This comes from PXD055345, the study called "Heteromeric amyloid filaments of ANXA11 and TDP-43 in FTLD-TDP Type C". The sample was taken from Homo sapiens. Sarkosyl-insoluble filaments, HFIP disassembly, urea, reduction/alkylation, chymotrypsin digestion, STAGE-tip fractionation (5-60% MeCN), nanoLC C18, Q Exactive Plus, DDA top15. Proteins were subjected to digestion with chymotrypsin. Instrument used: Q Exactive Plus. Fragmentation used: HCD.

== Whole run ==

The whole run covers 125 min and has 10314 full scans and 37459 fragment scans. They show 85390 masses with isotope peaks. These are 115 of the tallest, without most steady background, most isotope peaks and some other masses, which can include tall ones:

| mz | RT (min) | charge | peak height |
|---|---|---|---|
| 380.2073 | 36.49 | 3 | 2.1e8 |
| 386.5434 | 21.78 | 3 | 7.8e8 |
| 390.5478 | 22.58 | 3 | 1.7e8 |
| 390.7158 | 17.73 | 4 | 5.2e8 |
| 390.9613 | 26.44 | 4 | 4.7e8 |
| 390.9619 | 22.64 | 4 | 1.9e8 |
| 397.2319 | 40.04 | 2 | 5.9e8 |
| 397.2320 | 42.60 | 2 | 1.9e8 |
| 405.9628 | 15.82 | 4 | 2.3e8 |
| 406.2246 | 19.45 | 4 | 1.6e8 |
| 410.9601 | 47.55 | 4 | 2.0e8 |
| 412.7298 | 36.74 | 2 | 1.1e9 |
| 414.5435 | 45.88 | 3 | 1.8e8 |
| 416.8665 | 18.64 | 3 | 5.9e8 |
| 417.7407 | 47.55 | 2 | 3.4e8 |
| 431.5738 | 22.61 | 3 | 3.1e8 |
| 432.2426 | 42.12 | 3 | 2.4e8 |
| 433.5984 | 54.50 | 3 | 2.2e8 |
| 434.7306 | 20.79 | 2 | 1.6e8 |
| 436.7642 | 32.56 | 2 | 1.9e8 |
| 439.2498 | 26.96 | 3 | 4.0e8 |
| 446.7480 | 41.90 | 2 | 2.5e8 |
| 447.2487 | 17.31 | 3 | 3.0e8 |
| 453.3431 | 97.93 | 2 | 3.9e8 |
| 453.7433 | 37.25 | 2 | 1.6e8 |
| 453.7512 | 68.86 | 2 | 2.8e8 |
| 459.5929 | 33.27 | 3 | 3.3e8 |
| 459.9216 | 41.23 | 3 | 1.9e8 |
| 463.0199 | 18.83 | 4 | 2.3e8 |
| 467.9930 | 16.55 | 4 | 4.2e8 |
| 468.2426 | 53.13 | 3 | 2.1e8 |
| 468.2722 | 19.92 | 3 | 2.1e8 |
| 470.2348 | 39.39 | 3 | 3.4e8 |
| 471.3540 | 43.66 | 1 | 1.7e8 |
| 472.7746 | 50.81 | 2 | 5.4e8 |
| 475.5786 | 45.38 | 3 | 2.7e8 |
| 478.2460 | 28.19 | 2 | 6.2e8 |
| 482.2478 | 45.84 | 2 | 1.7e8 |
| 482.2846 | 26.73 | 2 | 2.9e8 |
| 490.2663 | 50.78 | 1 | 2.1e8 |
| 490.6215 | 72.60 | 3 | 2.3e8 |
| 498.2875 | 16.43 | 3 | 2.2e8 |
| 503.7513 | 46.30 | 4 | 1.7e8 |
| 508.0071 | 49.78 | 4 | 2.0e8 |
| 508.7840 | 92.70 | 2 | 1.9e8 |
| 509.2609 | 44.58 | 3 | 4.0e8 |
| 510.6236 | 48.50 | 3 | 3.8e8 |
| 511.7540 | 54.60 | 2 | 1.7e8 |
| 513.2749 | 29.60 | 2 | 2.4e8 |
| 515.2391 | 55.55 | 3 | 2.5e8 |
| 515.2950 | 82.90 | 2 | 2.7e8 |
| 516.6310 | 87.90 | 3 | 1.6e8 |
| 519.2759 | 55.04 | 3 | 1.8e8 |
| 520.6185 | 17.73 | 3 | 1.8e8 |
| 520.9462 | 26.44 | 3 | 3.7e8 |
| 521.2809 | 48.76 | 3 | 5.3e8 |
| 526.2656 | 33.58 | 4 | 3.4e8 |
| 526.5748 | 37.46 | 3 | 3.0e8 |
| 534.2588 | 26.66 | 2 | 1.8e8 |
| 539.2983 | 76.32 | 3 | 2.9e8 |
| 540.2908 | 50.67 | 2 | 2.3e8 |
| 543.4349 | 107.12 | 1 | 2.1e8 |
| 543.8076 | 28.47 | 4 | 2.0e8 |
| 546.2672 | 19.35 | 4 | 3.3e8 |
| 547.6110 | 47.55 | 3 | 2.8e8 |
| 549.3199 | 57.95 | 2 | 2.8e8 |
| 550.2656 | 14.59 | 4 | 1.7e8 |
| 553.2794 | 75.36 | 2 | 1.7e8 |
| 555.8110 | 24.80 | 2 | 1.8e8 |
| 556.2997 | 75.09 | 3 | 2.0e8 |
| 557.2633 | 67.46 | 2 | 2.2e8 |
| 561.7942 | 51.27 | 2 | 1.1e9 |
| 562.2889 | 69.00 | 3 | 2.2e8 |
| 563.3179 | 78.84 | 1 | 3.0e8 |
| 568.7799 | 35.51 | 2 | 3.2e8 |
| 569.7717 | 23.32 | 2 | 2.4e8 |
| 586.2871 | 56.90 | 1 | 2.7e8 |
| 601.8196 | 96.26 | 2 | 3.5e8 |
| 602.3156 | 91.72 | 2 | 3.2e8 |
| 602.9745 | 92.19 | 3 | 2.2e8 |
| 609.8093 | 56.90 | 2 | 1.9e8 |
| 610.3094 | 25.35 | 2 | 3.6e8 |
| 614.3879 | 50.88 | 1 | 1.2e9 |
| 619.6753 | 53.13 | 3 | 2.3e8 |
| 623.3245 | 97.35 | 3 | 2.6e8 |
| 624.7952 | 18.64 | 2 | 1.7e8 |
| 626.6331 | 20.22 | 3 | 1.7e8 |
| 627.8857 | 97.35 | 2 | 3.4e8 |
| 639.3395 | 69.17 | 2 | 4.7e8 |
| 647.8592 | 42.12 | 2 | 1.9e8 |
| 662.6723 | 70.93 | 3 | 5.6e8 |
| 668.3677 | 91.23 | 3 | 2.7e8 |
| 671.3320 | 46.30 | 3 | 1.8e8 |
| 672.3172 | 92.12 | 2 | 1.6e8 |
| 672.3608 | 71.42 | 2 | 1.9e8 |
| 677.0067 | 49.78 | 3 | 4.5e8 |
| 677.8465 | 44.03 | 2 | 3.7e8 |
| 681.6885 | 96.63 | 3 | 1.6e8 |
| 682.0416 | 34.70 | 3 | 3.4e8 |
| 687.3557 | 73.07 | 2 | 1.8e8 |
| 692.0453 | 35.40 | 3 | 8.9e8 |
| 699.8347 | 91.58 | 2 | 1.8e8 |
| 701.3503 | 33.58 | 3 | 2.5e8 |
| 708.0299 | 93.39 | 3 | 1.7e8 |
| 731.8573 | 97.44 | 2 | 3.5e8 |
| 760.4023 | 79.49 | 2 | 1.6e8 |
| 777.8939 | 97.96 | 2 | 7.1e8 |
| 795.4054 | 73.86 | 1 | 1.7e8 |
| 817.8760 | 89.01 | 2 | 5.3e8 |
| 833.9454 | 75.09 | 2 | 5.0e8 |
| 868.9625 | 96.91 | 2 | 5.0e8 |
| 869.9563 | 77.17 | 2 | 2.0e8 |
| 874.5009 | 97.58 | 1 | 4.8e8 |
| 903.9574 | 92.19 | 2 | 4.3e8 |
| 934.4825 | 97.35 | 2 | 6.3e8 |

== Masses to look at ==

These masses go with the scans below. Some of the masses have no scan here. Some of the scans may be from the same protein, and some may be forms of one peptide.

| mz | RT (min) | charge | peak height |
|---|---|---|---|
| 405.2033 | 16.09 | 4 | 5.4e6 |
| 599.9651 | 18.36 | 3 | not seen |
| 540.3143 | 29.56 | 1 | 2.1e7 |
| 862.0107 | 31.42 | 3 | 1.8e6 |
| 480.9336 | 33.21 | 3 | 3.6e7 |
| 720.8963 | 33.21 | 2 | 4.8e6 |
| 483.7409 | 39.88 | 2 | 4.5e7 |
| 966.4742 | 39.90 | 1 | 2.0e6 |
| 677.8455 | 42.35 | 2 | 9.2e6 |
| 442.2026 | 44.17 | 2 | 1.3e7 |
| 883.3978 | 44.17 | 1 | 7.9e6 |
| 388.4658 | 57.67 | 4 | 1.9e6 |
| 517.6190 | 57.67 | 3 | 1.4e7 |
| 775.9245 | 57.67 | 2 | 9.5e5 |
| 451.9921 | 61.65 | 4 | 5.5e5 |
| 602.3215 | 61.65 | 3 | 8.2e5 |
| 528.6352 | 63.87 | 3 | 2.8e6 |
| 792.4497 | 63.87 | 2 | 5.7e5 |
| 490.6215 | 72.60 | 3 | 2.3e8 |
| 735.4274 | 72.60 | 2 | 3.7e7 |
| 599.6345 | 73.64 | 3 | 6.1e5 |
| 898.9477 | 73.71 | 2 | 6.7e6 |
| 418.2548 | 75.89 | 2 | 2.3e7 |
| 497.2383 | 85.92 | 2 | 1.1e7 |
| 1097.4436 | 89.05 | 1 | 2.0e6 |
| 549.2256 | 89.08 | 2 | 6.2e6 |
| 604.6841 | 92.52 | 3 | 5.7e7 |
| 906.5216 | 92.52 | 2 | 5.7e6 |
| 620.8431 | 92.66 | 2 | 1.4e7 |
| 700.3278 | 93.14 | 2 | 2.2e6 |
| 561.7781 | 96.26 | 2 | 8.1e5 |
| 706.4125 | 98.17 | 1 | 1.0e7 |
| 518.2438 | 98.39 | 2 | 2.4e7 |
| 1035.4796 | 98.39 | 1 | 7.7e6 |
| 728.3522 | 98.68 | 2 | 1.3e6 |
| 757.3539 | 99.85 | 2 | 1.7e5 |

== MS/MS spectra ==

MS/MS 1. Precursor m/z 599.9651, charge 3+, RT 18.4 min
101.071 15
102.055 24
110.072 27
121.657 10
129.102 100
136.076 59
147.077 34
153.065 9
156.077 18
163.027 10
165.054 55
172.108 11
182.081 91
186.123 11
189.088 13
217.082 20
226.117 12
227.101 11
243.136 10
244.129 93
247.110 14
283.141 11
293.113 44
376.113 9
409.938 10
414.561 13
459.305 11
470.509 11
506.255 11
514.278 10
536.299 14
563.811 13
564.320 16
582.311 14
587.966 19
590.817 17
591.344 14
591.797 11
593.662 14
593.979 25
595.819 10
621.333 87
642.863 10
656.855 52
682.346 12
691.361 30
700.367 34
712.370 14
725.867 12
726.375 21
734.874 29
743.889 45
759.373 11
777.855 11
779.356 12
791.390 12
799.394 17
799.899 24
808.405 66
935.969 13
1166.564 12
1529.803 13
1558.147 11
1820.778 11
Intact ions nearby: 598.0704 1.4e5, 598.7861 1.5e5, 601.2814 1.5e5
Candidate peptides:
- KSKRQTSGGPVDASSEY at M+1 (prob. 0.99)
Protein: ATP synthase peripheral stalk subunit F6, mitochondrial (ATP5PF, P18859)
Marked peaks: Q immonium 101.071 | E immonium 102.055 | Y immonium 136.076 | y1 182.081 | TS internal 189.088 | SE internal 217.082 | y2-H2O 293.113 | b10^2 514.278 | b11^2 563.811 | b12^2 621.333 | b13^2 656.855 | b14-H2O^2 691.361 | b14^2 700.367 | b15-H2O^2 734.874 | b15^2 743.889 | y15^2 791.390 | b16-H2O^2 799.394 | b16-NH3^2 799.899 | b16^2 808.405

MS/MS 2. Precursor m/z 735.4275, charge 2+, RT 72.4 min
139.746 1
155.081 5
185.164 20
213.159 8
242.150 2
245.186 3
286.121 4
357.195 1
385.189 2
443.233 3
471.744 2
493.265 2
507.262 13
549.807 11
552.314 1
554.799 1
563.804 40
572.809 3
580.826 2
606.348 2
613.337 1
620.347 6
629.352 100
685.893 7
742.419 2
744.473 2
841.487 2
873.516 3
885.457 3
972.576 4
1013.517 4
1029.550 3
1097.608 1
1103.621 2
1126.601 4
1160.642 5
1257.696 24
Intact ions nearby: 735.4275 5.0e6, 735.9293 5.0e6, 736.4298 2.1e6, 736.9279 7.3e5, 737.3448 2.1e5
Candidate peptides:
- VLPGMVERSKGAIL (prob. 0.99)
Protein: Very-long-chain 3-oxoacyl-CoA reductase (HSD17B12, Q53GQ0)
Marked peaks: PG internal 155.081 | a2 185.164 | b2 213.159 | GAI internal 242.150 | y2 245.186 | PGM internal 286.121 | PGMV internal 385.189 | y10^2 552.314 | y11^2 580.826 | b12^2 613.337 | y12-H2O^2 620.347 | y12^2 629.352 | y13^2 685.893 | y7 744.473 | y8 873.516 | y9 972.576 | b10 1097.608 | y10 1103.621 | y11 1160.642 | y12 1257.696

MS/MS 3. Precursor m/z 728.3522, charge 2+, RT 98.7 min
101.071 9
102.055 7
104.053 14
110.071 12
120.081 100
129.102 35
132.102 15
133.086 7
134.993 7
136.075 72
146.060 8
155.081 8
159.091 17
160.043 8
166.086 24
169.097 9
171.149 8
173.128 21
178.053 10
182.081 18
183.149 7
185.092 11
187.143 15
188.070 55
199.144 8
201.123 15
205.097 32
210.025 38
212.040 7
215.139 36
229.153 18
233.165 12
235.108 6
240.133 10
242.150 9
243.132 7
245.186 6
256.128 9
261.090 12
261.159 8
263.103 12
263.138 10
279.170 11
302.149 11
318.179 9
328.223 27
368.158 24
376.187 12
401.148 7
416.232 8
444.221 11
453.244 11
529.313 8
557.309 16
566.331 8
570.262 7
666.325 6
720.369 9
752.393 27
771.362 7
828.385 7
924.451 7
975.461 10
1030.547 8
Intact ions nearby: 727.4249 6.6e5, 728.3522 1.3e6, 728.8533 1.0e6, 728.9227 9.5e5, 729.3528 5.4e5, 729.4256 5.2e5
Candidate peptides:
- MESALPAAGFLYW (prob. 0.99)
Protein: Very-long-chain 3-oxoacyl-CoA reductase (HSD17B12, Q53GQ0)
Marked peaks: E immonium 102.055 | M immonium 104.053 | F immonium 120.081 | Y immonium 136.075 | W immonium 159.091 | y1 205.097 | PAA internal 240.133 | b2 261.090 | GFL internal 318.179 | y2 368.158 | b4-H2O 401.148 | PAAGF internal 444.221 | PAAGFL internal 557.309 | b8 771.362 | b9 828.385 | y8 924.451 | b10 975.461

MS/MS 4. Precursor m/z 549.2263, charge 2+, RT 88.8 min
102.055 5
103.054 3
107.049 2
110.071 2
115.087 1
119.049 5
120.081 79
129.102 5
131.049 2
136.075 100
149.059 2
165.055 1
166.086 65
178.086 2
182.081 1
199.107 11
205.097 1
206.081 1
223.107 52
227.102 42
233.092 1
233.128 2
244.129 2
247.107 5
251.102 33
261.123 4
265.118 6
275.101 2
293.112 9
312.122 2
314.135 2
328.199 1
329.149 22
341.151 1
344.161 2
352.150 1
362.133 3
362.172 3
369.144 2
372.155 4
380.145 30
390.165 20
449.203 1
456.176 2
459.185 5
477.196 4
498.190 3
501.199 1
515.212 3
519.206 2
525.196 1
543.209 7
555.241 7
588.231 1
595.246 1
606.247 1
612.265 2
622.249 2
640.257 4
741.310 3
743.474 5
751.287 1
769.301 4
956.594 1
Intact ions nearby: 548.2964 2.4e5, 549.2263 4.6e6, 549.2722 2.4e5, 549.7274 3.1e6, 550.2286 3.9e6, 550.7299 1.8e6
Candidate peptides:
- SYEYPEYF (prob. 0.99)
Protein: Very-long-chain 3-oxoacyl-CoA reductase (HSD17B12, Q53GQ0)
Marked peaks: E immonium 102.055 | F immonium 120.081 | Y immonium 136.075 | y1 166.086 | PE-CO internal 199.107 | a2 223.107 | PE internal 227.102 | b2-H2O 233.092 | YP-CO internal 233.128 | b2 251.102 | YP internal 261.123 | YE-CO internal 265.118 | YE-H2O internal 275.101 | YE internal 293.112 | y2 329.149 | a3 352.150 | b3-H2O 362.133 | EYP-H2O internal 372.155 | b3 380.145 | EYP internal 390.165 | YEY internal 456.176 | a4 515.212 | EYPE internal 519.206 | b4-H2O 525.196 | b4 543.209 | y4 555.241 | a5 612.265 | b5-H2O 622.249 | b5 640.257 | a6 741.310 | b6-H2O 751.287 | b6 769.301

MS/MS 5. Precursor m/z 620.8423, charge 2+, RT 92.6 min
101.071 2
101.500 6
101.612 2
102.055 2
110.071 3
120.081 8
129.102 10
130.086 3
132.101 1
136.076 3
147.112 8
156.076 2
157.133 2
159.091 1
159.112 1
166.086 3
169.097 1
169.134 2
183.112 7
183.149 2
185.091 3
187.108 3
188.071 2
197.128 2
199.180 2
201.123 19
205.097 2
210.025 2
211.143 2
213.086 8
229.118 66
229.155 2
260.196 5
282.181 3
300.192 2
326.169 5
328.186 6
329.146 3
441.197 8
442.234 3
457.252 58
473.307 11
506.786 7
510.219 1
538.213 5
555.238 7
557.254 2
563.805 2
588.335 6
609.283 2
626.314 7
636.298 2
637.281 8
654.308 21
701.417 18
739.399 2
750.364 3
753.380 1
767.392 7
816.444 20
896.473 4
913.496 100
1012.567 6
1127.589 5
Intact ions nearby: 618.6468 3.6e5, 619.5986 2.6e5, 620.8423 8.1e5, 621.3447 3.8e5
Candidate peptides:
- LDVPDLDNVIK (prob. 0.99)
Protein: Very-long-chain 3-oxoacyl-CoA reductase (HSD17B12, Q53GQ0)
Marked peaks: y1-H2O 129.102 | y1-NH3 130.086 | y1 147.112 | VP-CO internal 169.134 | PD-CO internal 185.091 | VP internal 197.128 | a2 201.123 | PD internal 213.086 | b2 229.118 | y2 260.196 | a3 300.192 | PDL internal 326.169 | b3 328.186 | DNV internal 329.146 | PDLD internal 441.197 | y8^2 457.252 | y4 473.307 | y9^2 506.786 | PDLDN internal 555.238 | y5 588.335 | PDLDNV internal 654.308 | y6 701.417 | b7-H2O 750.364 | y7 816.444 | y8-NH3 896.473 | y8 913.496 | y9 1012.567 | y10 1127.589

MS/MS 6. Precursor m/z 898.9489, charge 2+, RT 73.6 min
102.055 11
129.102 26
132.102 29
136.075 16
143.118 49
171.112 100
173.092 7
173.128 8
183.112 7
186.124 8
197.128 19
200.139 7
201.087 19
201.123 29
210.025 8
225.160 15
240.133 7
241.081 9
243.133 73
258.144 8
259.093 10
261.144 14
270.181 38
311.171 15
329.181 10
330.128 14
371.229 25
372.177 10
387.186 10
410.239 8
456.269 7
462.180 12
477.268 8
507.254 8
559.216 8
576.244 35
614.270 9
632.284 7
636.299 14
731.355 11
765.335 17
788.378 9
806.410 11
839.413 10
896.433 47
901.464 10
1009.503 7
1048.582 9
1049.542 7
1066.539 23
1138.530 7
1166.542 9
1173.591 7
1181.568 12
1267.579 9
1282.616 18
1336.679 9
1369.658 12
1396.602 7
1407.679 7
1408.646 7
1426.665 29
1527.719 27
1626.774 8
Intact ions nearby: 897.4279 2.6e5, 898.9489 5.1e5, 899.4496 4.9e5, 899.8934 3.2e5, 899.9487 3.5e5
Candidate peptides:
- AVVTGSTDGIGKSYAEEL (prob. 0.99)
Protein: Very-long-chain 3-oxoacyl-CoA reductase (HSD17B12, Q53GQ0)
Marked peaks: E immonium 102.055 | y1 132.102 | Y immonium 136.075 | a2 143.118 | b2 171.112 | AE-CO internal 173.092 | VT-CO internal 173.128 | VT-H2O internal 183.112 | GK internal 186.124 | AE internal 201.087 | VT internal 201.123 | VTG-H2O internal 240.133 | EE-H2O internal 241.081 | y2-H2O 243.133 | VTG internal 258.144 | EE internal 259.093 | y2 261.144 | b3 270.181 | AEE internal 330.128 | b4 371.229 | y3-H2O 372.177 | TDGI internal 387.186 | b5-H2O 410.239 | b8 731.355 | b9 788.378 | y7 839.413 | y8 896.433 | b10 901.464 | y10 1066.539 | y11 1181.568 | y12 1282.616 | b14 1336.679 | y13 1369.658 | y14-H2O 1408.646 | y14 1426.665 | y15 1527.719 | y16 1626.774

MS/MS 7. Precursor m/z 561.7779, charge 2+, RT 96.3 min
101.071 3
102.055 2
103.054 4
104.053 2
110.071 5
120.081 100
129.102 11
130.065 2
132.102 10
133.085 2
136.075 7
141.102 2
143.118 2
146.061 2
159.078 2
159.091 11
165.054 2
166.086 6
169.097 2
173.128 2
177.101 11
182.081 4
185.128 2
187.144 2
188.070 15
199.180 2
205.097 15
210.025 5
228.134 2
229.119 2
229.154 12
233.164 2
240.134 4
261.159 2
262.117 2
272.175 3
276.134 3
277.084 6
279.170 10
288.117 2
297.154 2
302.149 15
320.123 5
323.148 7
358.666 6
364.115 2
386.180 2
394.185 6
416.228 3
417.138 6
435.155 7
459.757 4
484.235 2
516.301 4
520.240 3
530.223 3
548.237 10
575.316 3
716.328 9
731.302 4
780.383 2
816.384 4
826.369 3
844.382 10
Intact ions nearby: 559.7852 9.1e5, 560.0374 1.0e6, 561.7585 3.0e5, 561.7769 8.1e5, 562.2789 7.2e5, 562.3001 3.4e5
Candidate peptides:
- M[+15.9949]ESALPAAGFL (prob. 0.99)
Protein: Very-long-chain 3-oxoacyl-CoA reductase (HSD17B12, Q53GQ0)
Marked peaks: E immonium 102.055 | M immonium 104.053 | F immonium 120.081 | y1 132.102 | PA-CO internal 141.102 | SA internal 159.078 | PA internal 169.097 | GF-CO internal 177.101 | AL internal 185.128 | GF internal 205.097 | PAA internal 240.134 | y2-H2O 261.159 | AGF internal 276.134 | b2 277.084 | y2 279.170 | ESA internal 288.117 | PAAG internal 297.154 | b3 364.115 | b4-H2O 417.138 | b4 435.155 | a5 520.240 | b5-H2O 530.223 | b5 548.237 | y6 575.316 | b7 716.328 | b9-CH4SO 780.383 | b9-H2O 826.369 | b9 844.382

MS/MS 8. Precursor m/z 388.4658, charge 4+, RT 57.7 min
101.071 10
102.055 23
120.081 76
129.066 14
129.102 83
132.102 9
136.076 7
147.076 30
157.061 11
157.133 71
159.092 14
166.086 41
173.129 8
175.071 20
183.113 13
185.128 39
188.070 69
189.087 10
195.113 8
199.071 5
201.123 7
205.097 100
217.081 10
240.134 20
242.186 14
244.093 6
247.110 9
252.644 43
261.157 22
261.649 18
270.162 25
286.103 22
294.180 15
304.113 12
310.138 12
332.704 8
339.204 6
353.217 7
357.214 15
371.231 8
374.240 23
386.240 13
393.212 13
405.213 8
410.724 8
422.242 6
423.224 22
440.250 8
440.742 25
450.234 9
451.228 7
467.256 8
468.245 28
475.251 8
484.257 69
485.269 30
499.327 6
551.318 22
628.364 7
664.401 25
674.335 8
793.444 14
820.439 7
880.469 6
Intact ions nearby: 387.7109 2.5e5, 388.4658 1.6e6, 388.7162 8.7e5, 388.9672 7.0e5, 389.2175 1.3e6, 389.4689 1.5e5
Candidate peptides:
- KLDQVSSEIKEKF (prob. 0.99)
Protein: Very-long-chain 3-oxoacyl-CoA reductase (HSD17B12, Q53GQ0)
Marked peaks: Q immonium 101.071 | E immonium 102.055 | F immonium 120.081 | y1 166.086 | b2 242.186 | SSE-H2O internal 286.103 | y2 294.180 | SSE internal 304.113 | y5^2 332.704 | b3-H2O 339.204 | EIK-H2O internal 353.217 | b3 357.214 | EIK internal 371.231 | KEK internal 386.240 | y3-H2O 405.213 | y3 423.224 | y7^2 440.742 | b4-H2O 467.256 | b4-NH3 468.245 | y8-H2O^2 475.251 | y8^2 484.257 | b4 485.269 | IKEK internal 499.327 | y4 551.318 | y5 664.401 | y6 793.444 | y7 880.469

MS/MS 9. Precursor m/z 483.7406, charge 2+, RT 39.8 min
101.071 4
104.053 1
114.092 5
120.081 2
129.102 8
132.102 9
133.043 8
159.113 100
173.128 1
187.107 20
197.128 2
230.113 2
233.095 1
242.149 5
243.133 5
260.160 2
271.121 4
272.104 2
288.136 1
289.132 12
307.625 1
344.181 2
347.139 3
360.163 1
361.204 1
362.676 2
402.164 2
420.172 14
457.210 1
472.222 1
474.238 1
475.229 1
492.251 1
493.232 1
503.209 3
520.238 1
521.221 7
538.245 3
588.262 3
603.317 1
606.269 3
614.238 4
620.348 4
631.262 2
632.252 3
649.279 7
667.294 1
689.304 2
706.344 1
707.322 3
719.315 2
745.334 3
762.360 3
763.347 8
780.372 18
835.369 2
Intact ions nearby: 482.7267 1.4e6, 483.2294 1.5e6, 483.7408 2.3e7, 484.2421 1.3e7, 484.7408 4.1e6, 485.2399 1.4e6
Candidate peptides:
- SVC[+57.0215]KMTQL (prob. 0.99)
Protein: Very-long-chain 3-oxoacyl-CoA reductase (HSD17B12, Q53GQ0)
Marked peaks: Q immonium 101.071 | M immonium 104.053 | y1-H2O 114.092 | y1 132.102 | C(cam) immonium 133.043 | a2 159.113 | b2 187.107 | TQ internal 230.113 | MT internal 233.095 | y2-H2O 242.149 | y2-NH3 243.133 | y2 260.160 | C[+57.0215]K internal 289.132 | y3-NH3 344.181 | b3 347.139 | y3 361.204 | C[+57.0215]KM internal 420.172 | y4-H2O 474.238 | b4 475.229 | y4 492.251 | C[+57.0215]KMT internal 521.221 | b5-H2O 588.262 | y5-NH3 603.317 | b5 606.269 | y5 620.348 | b6-H2O 689.304 | b6 707.322 | y6-H2O 762.360 | y6-NH3 763.347 | y6 780.372 | b7 835.369

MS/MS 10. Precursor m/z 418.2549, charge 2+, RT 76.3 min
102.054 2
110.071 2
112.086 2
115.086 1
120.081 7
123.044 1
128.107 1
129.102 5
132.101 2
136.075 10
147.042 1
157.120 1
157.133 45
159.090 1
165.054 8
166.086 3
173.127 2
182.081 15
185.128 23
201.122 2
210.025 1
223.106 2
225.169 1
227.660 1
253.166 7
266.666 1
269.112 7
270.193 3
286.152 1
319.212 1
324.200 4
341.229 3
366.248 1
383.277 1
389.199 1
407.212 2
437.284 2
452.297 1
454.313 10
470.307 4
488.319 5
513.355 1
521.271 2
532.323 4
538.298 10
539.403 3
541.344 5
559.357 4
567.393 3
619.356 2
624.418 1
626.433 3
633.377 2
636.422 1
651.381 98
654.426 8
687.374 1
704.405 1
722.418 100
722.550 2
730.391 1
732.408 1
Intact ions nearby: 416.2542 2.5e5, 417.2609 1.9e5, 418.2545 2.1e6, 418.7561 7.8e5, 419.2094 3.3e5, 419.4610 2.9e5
Candidate peptides:
- LALRISY (prob. 0.99)
Protein: Very-long-chain 3-oxoacyl-CoA reductase (HSD17B12, Q53GQ0)
Marked peaks: R-NH3 immonium 112.086 | Y immonium 136.075 | a2 157.133 | IS-CO internal 173.127 | y1 182.081 | b2 185.128 | IS internal 201.122 | b4^2 227.660 | y2 269.112 | LR internal 270.193 | ALR internal 341.229 | LRI internal 383.277 | b4-NH3 437.284 | b4 454.313 | LRIS internal 470.307 | y4-NH3 521.271 | y4 538.298 | a5 539.403 | b5 567.393 | a6 626.433 | y5-H2O 633.377 | b6-H2O 636.422 | y5 651.381 | b6 654.426 | y6-H2O 704.405 | y6 722.418

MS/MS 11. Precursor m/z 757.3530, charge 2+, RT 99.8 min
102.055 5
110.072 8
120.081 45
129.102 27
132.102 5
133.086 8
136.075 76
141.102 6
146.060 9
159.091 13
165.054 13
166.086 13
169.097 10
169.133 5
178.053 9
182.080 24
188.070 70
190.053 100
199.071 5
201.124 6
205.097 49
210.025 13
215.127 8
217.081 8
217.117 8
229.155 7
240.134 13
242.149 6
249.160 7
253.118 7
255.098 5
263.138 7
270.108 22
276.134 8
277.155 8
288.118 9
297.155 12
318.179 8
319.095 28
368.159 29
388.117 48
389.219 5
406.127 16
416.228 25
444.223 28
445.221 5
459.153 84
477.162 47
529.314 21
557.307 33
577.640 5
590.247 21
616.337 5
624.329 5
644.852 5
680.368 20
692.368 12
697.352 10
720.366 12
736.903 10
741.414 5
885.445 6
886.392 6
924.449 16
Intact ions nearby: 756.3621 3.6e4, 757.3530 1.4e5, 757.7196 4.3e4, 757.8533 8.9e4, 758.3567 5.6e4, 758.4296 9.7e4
Relative to scan 3, this peptide measures about 58.00 Da heavier. The peaks in common include scan 3's y1, y2 and y8. Shifted by that mass: scan 3's b2 to 319.095, b9 to 886.392.
Candidate peptides:
- [+42.0106]-M[+15.9949]ESALPAAGFLYW (prob. 0.99)
Protein: Very-long-chain 3-oxoacyl-CoA reductase (HSD17B12, Q53GQ0)
Marked peaks: E immonium 102.055 | F immonium 120.081 | Y immonium 136.075 | PA-CO internal 141.102 | W immonium 159.091 | PA internal 169.097 | b1 190.053 | ES-H2O internal 199.071 | y1 205.097 | ES internal 217.081 | PAA internal 240.134 | LY-CO internal 249.160 | b2-CH4SO 255.098 | ESA-H2O internal 270.108 | AGF internal 276.134 | LY internal 277.155 | ESA internal 288.118 | PAAG internal 297.155 | GFL internal 318.179 | b2 319.095 | y2 368.159 | b3-H2O 388.117 | AGFL internal 389.219 | b3 406.127 | PAAGF internal 444.223 | b4-H2O 459.153 | b4 477.162 | PAAGFL internal 557.307 | b5 590.247 | b9 886.392 | y8 924.449

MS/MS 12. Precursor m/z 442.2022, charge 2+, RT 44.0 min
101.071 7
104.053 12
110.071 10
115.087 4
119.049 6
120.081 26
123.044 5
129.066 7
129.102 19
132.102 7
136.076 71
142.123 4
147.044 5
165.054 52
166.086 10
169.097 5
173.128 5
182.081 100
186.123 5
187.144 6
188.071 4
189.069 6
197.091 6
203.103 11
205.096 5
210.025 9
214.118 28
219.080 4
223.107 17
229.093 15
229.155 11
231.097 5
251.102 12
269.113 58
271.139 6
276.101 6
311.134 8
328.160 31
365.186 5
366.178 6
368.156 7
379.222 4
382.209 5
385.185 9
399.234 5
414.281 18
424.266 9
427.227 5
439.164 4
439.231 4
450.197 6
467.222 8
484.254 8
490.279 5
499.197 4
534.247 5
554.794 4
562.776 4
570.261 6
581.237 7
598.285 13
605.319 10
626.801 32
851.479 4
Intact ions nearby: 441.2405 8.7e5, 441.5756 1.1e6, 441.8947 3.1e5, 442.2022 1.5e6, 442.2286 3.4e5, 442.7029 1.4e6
Candidate peptides:
- VNNVGMSY (prob. 0.99)
Protein: Very-long-chain 3-oxoacyl-CoA reductase (HSD17B12, Q53GQ0)
Marked peaks: M immonium 104.053 | Y immonium 136.076 | y1 182.081 | a2 186.123 | GM internal 189.069 | b2-NH3 197.091 | b2 214.118 | MS internal 219.080 | NN internal 229.093 | y2-H2O 251.102 | y2 269.113 | NVG internal 271.139 | GMS internal 276.101 | b3-NH3 311.134 | b3 328.160 | NNVG internal 385.185 | a4 399.234 | b4 427.227 | y4-H2O 439.164 | b5-NH3 467.222 | b5 484.254

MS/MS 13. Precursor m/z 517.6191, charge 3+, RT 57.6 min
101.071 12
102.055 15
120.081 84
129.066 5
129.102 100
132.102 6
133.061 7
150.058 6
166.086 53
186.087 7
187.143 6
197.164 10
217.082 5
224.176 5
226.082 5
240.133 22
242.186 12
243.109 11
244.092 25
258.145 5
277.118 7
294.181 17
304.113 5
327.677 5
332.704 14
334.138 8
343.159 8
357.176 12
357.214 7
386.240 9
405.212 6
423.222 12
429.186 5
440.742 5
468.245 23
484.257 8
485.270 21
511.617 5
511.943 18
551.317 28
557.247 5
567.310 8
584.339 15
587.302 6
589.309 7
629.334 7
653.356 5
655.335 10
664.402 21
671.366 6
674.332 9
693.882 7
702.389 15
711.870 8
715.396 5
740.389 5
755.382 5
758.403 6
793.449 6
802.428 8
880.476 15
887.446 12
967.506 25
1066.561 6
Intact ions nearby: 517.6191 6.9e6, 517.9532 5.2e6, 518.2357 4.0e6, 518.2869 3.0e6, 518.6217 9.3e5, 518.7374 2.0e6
The same neutral mass as scan 8, at another charge and at about the same time. Recurring here: that scan's y3, y4, y5, y5^2, y6, y7, y7^2 and y8^2.
Candidate peptides:
- KLDQVSSEIKEKF (prob. 0.99)
Protein: Very-long-chain 3-oxoacyl-CoA reductase (HSD17B12, Q53GQ0)
Marked peaks: Q immonium 101.071 | E immonium 102.055 | F immonium 120.081 | y1 166.086 | SE internal 217.082 | b2-H2O 224.176 | KE-H2O internal 240.133 | b2 242.186 | DQ internal 244.092 | KE internal 258.145 | y2 294.181 | SSE internal 304.113 | b6-NH3^2 327.677 | y5^2 332.704 | DQV internal 343.159 | LDQ internal 357.176 | b3 357.214 | KEK internal 386.240 | y3-H2O 405.212 | y3 423.222 | y7^2 440.742 | b4-NH3 468.245 | y8^2 484.257 | b4 485.270 | precursor-H2O^3 511.617 | precursor-NH3^3 511.943 | y4 551.317 | b5-NH3 567.310 | b5 584.339 | y10-NH3^2 589.309 | b11^2 629.334 | b6-H2O 653.356 | y11^2 655.335 | y5 664.402 | b6 671.366 | y12^2 711.870 | b7-H2O 740.389 | b7 758.403 | y6 793.449 | y7 880.476 | b8 887.446 | y8 967.506

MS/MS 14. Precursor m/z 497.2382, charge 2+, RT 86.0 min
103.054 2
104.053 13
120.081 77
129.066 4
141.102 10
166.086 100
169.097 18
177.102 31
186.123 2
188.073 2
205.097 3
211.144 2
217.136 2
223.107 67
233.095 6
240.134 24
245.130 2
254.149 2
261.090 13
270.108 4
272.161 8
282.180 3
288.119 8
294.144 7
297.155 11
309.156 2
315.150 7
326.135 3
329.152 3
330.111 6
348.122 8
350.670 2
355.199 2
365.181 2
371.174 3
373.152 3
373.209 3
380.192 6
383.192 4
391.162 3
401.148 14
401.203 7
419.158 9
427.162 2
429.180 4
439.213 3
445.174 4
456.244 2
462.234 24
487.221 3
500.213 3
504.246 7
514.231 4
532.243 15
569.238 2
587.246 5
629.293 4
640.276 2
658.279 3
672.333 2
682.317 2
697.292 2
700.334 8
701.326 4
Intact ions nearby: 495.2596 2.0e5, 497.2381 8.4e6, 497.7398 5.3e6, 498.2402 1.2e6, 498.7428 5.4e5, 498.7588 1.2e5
Candidate peptides:
- MESALPAAGF (prob. 0.99)
Protein: Very-long-chain 3-oxoacyl-CoA reductase (HSD17B12, Q53GQ0)
Marked peaks: M immonium 104.053 | F immonium 120.081 | AG internal 129.066 | PA-CO internal 141.102 | y1 166.086 | PA internal 169.097 | y2-H2O 205.097 | LP internal 211.144 | y2 223.107 | a2 233.095 | PAA internal 240.134 | SAL-H2O internal 254.149 | b2 261.090 | ESA-H2O internal 270.108 | SAL internal 272.161 | ALP internal 282.180 | ESA internal 288.119 | y3 294.144 | PAAG internal 297.155 | b3-H2O 330.111 | b3 348.122 | y4 365.181 | a4 391.162 | b4-H2O 401.148 | ESAL internal 401.203 | b4 419.158 | y5 462.234 | a5 504.246 | b5-H2O 514.231 | b5 532.243 | b6 629.293 | a7 672.333 | b7-H2O 682.317 | b7 700.334

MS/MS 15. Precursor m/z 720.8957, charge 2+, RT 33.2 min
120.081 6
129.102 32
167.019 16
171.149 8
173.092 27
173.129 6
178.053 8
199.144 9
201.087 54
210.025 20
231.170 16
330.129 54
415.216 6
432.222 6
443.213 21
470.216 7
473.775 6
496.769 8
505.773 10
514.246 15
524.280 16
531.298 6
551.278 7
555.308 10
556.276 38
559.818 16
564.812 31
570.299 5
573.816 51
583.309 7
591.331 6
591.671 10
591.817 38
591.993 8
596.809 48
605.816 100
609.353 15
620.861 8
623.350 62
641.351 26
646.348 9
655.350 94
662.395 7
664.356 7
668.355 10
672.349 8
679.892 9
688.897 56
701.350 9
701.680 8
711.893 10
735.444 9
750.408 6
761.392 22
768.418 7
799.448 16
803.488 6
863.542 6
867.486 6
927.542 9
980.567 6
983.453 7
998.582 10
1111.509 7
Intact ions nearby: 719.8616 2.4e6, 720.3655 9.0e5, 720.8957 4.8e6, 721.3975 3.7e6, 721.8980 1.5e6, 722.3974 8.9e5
Candidate peptides:
- AEELAKHGM[+15.9949]KVVL (prob. 0.99)
Protein: Very-long-chain 3-oxoacyl-CoA reductase (HSD17B12, Q53GQ0)
Marked peaks: VV-CO internal 171.149 | a2 173.092 | VV internal 199.144 | b2 201.087 | y2 231.170 | b3 330.129 | a4 415.216 | b4 443.213 | KHGM[+15.9949] internal 470.216 | b5 514.246 | b10^2 556.276 | b11-H2O^2 596.809 | b11^2 605.816 | y11^2 620.861 | b12-H2O^2 646.348 | b12^2 655.350 | y6 662.395 | precursor-CH4SO^2 688.897 | precursor-H2O^2 711.893 | b7-H2O 761.392 | y7 799.448 | y8-CH4SO 863.542 | y8 927.542 | b9 983.453 | y9 998.582

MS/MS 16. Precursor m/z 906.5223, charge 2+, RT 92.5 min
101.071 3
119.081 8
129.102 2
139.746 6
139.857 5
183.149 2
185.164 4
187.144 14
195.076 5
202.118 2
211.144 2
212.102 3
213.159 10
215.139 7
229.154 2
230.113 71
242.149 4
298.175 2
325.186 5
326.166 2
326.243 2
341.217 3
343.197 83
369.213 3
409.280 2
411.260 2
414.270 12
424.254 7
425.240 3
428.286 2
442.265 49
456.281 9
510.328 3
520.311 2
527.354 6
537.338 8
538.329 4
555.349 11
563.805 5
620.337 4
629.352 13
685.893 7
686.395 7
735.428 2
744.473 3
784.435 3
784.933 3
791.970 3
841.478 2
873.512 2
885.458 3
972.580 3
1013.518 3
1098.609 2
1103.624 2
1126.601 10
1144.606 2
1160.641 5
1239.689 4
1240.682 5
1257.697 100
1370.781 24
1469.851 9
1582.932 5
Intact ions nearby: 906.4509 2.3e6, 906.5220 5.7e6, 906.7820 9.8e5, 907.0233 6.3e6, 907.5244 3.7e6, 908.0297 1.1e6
Relative to scan 2, this peptide measures about 342.19 Da heavier. Shared peaks include that scan's y7, y8, y9, y10, y11, y12, y12^2 and y13^2. Shifted by that mass, divided by the ion's charge: scan 2's b2 to 555.349 (b5 here), b12^2 to 784.435 (b15^2 here).
Candidate peptides:
- TQLVLPGMVERSKGAIL (prob. 0.99)
Protein: Very-long-chain 3-oxoacyl-CoA reductase (HSD17B12, Q53GQ0)
Marked peaks: Q immonium 101.071 | LP-CO internal 183.149 | LV-CO internal 185.164 | a2 202.118 | LP internal 211.144 | b2-H2O 212.102 | LV internal 213.159 | b2 230.113 | QL internal 242.149 | b3-H2O 325.186 | LVL internal 326.243 | QLV internal 341.217 | b3 343.197 | a4 414.270 | b4-H2O 424.254 | b4-NH3 425.240 | b4 442.265 | a5 527.354 | b5-H2O 537.338 | b5-NH3 538.329 | b5 555.349 | y12^2 629.352 | y13^2 685.893 | y13^2+i 686.395 | y14^2 735.428 | y7 744.473 | b15^2 784.435 | b15^2+i 784.933 | y15^2 791.970 | y8 873.512 | y9 972.580 | y10 1103.624 | y11 1160.641 | y12-H2O 1239.689 | y12-NH3 1240.682 | y12 1257.697 | y13 1370.781 | y14 1469.851 | y15 1582.932

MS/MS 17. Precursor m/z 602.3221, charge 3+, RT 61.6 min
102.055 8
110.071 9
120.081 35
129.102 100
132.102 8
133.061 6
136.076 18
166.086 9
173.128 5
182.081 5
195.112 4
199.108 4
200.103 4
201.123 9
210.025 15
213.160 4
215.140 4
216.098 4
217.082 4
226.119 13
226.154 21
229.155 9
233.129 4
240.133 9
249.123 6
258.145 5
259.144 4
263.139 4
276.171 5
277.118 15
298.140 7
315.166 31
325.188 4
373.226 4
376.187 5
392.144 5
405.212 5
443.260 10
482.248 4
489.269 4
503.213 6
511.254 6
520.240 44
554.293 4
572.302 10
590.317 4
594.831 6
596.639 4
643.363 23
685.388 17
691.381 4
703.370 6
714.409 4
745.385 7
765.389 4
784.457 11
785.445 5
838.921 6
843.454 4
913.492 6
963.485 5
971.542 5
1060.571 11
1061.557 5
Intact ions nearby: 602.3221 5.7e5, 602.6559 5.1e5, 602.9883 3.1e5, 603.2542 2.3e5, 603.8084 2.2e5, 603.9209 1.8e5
Candidate peptides:
- KFEDPKFEVIEKPQA (prob. 0.99)
Protein: ATP synthase peripheral stalk subunit F6, mitochondrial (ATP5PF, P18859)
Marked peaks: E immonium 102.055 | F immonium 120.081 | y2-H2O 200.103 | VI internal 213.160 | PQ internal 226.119 | PK internal 226.154 | EK-H2O internal 240.133 | FE-CO internal 249.123 | EK internal 258.145 | b2-NH3 259.144 | b2 276.171 | FE internal 277.118 | y3-NH3 298.140 | y3 315.166 | PKF internal 373.226 | FEV internal 376.187 | FED internal 392.144 | b3 405.212 | y4 443.260 | FEVI internal 489.269 | b4-NH3 503.213 | b8^2 511.254 | b4 520.240 | y5-H2O 554.293 | y5 572.302 | y10^2 594.831 | precursor-NH3^3 596.639 | y11^2 643.363 | y6 685.388 | b6 745.385 | y13^2 765.389 | y7 784.457 | y14^2 838.921 | y8 913.492 | y9 1060.571

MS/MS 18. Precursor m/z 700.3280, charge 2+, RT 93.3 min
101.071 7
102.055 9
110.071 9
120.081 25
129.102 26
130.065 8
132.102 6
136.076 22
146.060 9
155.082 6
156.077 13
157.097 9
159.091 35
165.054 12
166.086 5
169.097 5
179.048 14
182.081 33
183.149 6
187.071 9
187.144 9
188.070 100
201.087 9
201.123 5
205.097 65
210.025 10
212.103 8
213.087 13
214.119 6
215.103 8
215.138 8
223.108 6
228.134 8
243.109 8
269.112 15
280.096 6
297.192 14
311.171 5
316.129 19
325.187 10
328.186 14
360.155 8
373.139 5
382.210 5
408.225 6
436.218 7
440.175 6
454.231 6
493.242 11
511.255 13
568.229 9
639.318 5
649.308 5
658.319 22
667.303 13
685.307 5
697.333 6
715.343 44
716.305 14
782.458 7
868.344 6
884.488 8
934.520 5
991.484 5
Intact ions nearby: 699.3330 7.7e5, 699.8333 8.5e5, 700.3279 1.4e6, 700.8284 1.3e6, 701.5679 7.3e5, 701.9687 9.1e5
Candidate peptides:
- GVGN[+0.9840]EAGVGPGLGEW (prob. 0.85)
Protein: Very-long-chain 3-oxoacyl-CoA reductase (HSD17B12, Q53GQ0)
Marked peaks: E immonium 102.055 | a2 129.102 | b2 157.097 | W immonium 159.091 | y1 205.097 | GPG internal 212.103 | b3 214.119 | AGV internal 228.134 | GVGP internal 311.171 | y2-H2O 316.129 | GPGL internal 325.187 | b5-H2O 440.175 | PGLGE internal 454.231 | b7-H2O 568.229 | y6 658.319 | b8-H2O 667.303 | b8 685.307 | y7-H2O 697.333 | y7 715.343 | b12-H2O 991.484

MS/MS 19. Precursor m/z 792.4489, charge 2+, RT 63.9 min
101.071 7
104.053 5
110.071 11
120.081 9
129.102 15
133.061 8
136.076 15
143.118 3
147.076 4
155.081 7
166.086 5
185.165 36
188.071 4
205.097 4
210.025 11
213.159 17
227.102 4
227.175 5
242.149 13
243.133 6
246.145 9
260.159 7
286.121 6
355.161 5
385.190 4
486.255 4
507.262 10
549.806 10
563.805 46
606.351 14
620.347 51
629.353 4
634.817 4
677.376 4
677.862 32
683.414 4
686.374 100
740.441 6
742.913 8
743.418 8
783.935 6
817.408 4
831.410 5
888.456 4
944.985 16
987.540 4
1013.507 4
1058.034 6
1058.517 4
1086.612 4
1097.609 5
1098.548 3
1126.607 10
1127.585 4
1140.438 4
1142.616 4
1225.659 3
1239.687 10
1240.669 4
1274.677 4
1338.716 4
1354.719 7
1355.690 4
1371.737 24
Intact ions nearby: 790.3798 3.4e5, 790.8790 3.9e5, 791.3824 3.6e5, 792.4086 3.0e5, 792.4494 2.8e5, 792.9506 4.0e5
Against scan 2, this peptide measures about 114.04 Da heavier. The peaks in common include scan 2's b2 and b10. Shifted by that mass, divided by the ion's charge: scan 2's y8 to 987.540 (y9 here), y9 to 1086.612 (y10 here), y11 to 1274.677 (y12 here), y12 to 1371.737 (y13 here), y12^2 to 686.374 (y13^2 here).
Candidate peptides:
- VLPGMVERSKGAILN (prob. 0.99)
Protein: Very-long-chain 3-oxoacyl-CoA reductase (HSD17B12, Q53GQ0)
Marked peaks: M immonium 104.053 | y1 133.061 | PG internal 155.081 | a2 185.165 | b2 213.159 | IL internal 227.175 | GAI internal 242.149 | y2 246.145 | PGM internal 286.121 | PGMV internal 385.190 | y13-H2O^2 677.376 | y13-NH3^2 677.862 | y13^2 686.374 | y14^2 742.913 | y14^2+i 743.418 | precursor-NH3^2 783.935 | y9 987.540 | y10 1086.612 | b10 1097.609 | b12 1225.659 | y12 1274.677 | y13-NH3 1354.719 | y13 1371.737

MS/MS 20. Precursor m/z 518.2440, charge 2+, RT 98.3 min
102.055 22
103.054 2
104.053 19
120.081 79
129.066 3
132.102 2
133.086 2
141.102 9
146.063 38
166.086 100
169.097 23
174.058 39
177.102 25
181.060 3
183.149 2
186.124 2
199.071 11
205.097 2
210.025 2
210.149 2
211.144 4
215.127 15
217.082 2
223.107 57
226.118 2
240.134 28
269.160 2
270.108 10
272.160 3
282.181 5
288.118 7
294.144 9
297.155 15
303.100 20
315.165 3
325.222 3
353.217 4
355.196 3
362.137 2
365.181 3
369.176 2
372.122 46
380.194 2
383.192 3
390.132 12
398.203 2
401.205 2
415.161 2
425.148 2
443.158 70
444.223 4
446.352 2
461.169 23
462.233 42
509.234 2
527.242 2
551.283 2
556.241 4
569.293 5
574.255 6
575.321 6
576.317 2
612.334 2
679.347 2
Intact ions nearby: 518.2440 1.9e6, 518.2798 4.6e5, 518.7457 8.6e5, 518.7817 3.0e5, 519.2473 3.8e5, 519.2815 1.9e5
Against scan 14, this peptide measures about 42.01 Da heavier. Shared peaks include that scan's y1, y2, y3, y4 and y5. Moved by the same mass: that scan's b2 to 303.100, b3 to 390.132, b4 to 461.169, b5 to 574.255.
Candidate peptides:
- [+42.0106]-MESALPAAGF (prob. 0.99)
Protein: Very-long-chain 3-oxoacyl-CoA reductase (HSD17B12, Q53GQ0)
Marked peaks: E immonium 102.055 | M immonium 104.053 | F immonium 120.081 | AG internal 129.066 | PA-CO internal 141.102 | a1 146.063 | y1 166.086 | PA internal 169.097 | b1 174.058 | LP-CO internal 183.149 | ES-H2O internal 199.071 | y2-H2O 205.097 | LP internal 211.144 | ES internal 217.082 | y2 223.107 | PAA internal 240.134 | ESA-H2O internal 270.108 | SAL internal 272.160 | ALP internal 282.181 | ESA internal 288.118 | y3 294.144 | PAAG internal 297.155 | b2 303.100 | ALPA internal 353.217 | a3 362.137 | y4 365.181 | b3-H2O 372.122 | b3 390.132 | ESAL internal 401.205 | b4-H2O 443.158 | b4 461.169 | y5 462.233 | precursor-H2O^2 509.234 | b5-H2O 556.241 | b5 574.255 | y6 575.321

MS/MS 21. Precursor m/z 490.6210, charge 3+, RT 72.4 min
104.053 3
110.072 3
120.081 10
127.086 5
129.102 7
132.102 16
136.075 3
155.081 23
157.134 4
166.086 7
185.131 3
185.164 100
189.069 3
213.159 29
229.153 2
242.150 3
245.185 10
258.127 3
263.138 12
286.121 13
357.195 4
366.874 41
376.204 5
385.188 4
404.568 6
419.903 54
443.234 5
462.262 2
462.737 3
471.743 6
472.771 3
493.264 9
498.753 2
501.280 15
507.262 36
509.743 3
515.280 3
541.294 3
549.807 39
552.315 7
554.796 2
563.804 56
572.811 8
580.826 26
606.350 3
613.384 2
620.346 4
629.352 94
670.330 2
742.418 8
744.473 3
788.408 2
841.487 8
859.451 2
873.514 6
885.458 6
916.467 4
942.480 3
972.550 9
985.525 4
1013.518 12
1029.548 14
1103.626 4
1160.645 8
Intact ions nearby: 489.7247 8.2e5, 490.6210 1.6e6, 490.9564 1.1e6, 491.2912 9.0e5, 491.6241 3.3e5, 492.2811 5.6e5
Same neutral mass as scan 2, at another charge and at about the same time. Shared peaks include scan 2's y2, y7, y8, y10, y10^2, y11, y11^2 and y12^2.
Candidate peptides:
- VLPGMVERSKGAIL (prob. 0.99)
Protein: Very-long-chain 3-oxoacyl-CoA reductase (HSD17B12, Q53GQ0)
Marked peaks: M immonium 104.053 | y1 132.102 | a2 185.164 | b2 213.159 | GAI internal 242.150 | y2 245.185 | PGM internal 286.121 | PGMV internal 385.188 | y12^3 419.903 | ERSK internal 501.280 | y10^2 552.315 | y11^2 580.826 | y12-H2O^2 620.346 | y12^2 629.352 | PGMVER internal 670.330 | y7 744.473 | y8 873.514 | y10 1103.626 | y11 1160.645

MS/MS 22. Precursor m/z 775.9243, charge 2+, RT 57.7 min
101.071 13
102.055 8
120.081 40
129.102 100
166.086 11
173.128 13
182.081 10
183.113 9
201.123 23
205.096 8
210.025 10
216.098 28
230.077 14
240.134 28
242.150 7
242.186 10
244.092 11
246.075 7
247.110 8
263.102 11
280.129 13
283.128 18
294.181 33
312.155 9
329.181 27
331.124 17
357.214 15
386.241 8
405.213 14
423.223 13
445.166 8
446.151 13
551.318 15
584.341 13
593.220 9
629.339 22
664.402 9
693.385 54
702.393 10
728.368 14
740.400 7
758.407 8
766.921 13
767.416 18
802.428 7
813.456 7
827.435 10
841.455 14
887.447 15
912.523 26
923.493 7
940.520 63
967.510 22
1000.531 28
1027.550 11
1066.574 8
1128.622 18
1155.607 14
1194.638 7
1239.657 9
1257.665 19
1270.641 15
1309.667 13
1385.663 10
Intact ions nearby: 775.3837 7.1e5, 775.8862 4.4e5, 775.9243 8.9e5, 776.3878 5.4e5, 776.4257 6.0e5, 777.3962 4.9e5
Same neutral mass as scan 8, in a different charge state and at about the same time. The peaks in common include scan 8's b2, b3, y1, y2, y3, y4 and y5.
Candidate peptides:
- KLDQVSSEIKEKF (prob. 0.99)
Protein: Very-long-chain 3-oxoacyl-CoA reductase (HSD17B12, Q53GQ0)
Marked peaks: Q immonium 101.071 | E immonium 102.055 | F immonium 120.081 | y1 166.086 | DQ-CO internal 216.098 | b2 242.186 | DQ internal 244.092 | y2 294.181 | b3 357.214 | KEK internal 386.241 | y3-H2O 405.213 | y3 423.223 | y4 551.318 | b5 584.341 | b11^2 629.339 | y5 664.402 | b12^2 693.385 | b7-H2O 740.400 | b7 758.407 | precursor-H2O^2 766.921 | precursor-NH3^2 767.416 | b8 887.447 | y8 967.510 | b9 1000.531 | y9 1066.574 | b10 1128.622 | y10 1194.638 | b11-H2O 1239.657 | b11 1257.665 | y11 1309.667

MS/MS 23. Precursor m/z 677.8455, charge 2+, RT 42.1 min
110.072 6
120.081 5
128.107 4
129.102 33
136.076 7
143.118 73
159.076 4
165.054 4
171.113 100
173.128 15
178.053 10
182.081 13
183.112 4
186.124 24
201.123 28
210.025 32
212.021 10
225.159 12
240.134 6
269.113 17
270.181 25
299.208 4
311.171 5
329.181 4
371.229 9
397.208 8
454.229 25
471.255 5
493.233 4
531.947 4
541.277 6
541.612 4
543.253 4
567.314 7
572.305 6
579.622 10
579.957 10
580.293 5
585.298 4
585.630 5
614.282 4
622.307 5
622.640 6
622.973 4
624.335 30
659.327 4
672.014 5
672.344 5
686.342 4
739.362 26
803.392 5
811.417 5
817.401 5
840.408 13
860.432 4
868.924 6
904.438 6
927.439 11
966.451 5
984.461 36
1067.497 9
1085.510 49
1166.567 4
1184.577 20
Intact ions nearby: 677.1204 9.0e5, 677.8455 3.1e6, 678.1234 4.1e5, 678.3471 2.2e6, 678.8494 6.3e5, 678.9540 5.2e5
Compared with scan 6, this peptide measures about 442.21 Da lighter. Shared peaks include scan 6's b2, b3 and b4. Shifted by that mass: that scan's y7 to 397.208 (y3 here), y8 to 454.229 (y4 here), y10 to 624.335 (y6 here), y11 to 739.362 (y7 here), y12 to 840.408 (y8 here).
Candidate peptides:
- AVVTGSTDGIGKSY (prob. 0.99)
Protein: Very-long-chain 3-oxoacyl-CoA reductase (HSD17B12, Q53GQ0)
Marked peaks: Y immonium 136.076 | a2 143.118 | TG internal 159.076 | b2 171.113 | VT-CO internal 173.128 | y1 182.081 | VT-H2O internal 183.112 | GK internal 186.124 | VT internal 201.123 | y2 269.113 | b3 270.181 | IGK internal 299.208 | b4 371.229 | y3 397.208 | y4 454.229 | y11^2 543.253 | y5 567.314 | y6 624.335 | y7 739.362 | y8 840.408 | y9 927.439 | y10-H2O 966.451 | y10 984.461 | y11-H2O 1067.497 | y11 1085.510 | y12-H2O 1166.567 | y12 1184.577

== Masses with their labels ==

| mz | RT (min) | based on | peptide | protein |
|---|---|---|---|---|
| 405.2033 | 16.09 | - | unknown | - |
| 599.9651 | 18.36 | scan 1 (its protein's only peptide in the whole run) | KSKRQTSGGPVDASSEY at M+1 | ATP5PF (rests on one peptide) |
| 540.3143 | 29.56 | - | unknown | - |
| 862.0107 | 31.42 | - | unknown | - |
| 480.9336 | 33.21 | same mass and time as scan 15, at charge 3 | AEELAKHGM[+15.9949]KVVL | HSD17B12 |
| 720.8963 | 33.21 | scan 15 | AEELAKHGM[+15.9949]KVVL | HSD17B12 |
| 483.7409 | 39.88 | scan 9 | SVC[+57.0215]KMTQL | HSD17B12 |
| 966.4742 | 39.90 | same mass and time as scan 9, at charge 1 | SVC[+57.0215]KMTQL | HSD17B12 |
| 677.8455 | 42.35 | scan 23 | AVVTGSTDGIGKSY | HSD17B12 |
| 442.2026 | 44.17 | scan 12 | VNNVGMSY | HSD17B12 |
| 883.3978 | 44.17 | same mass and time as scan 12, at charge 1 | VNNVGMSY | HSD17B12 |
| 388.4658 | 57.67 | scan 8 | KLDQVSSEIKEKF | HSD17B12 |
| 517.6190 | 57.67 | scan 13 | KLDQVSSEIKEKF | HSD17B12 |
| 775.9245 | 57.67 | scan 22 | KLDQVSSEIKEKF | HSD17B12 |
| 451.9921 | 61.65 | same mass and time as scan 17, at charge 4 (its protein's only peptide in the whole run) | KFEDPKFEVIEKPQA | ATP5PF (rests on one peptide) |
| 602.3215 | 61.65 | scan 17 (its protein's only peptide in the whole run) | KFEDPKFEVIEKPQA | ATP5PF (rests on one peptide) |
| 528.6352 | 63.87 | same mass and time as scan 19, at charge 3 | VLPGMVERSKGAILN | HSD17B12 |
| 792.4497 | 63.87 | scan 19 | VLPGMVERSKGAILN | HSD17B12 |
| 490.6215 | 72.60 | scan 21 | VLPGMVERSKGAIL | HSD17B12 |
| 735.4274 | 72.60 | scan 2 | VLPGMVERSKGAIL | HSD17B12 |
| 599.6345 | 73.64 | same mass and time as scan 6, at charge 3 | AVVTGSTDGIGKSYAEEL | HSD17B12 |
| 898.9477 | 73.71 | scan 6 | AVVTGSTDGIGKSYAEEL | HSD17B12 |
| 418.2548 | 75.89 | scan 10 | LALRISY | HSD17B12 |
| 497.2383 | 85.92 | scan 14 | MESALPAAGF | HSD17B12 |
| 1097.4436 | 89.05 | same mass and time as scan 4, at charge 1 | SYEYPEYF | HSD17B12 |
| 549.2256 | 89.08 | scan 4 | SYEYPEYF | HSD17B12 |
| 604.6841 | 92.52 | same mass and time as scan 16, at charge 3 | TQLVLPGMVERSKGAIL | HSD17B12 |
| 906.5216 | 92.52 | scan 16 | TQLVLPGMVERSKGAIL | HSD17B12 |
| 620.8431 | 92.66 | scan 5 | LDVPDLDNVIK | HSD17B12 |
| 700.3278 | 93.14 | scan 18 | GVGN[+0.9840]EAGVGPGLGEW | HSD17B12 |
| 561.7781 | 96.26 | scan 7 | M[+15.9949]ESALPAAGFL | HSD17B12 |
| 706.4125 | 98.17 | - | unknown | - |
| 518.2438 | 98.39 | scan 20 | [+42.0106]-MESALPAAGF | HSD17B12 |
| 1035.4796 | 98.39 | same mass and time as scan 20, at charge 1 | [+42.0106]-MESALPAAGF | HSD17B12 |
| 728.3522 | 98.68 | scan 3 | MESALPAAGFLYW | HSD17B12 |
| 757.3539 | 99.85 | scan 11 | [+42.0106]-M[+15.9949]ESALPAAGFLYW | HSD17B12 |

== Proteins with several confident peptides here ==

- Scans 1 and 17: 2 peptides of ATP synthase peripheral stalk subunit F6, mitochondrial (ATP5PF, P18859). These scans cover residues 51-67 and 94-108 of its 108 residues.
- Scans 2, 3, 4, 5, 6, 7, 8, 9, 10, 11, 12, 13, 14, 15, 16, 18, 19, 20, 21, 22 and 23: 16 peptides of Very-long-chain 3-oxoacyl-CoA reductase (HSD17B12, Q53GQ0). These scans cover residues 1-13, 22-28, 38-79, 86-98, 131-155 and 164-186 of its 312 residues.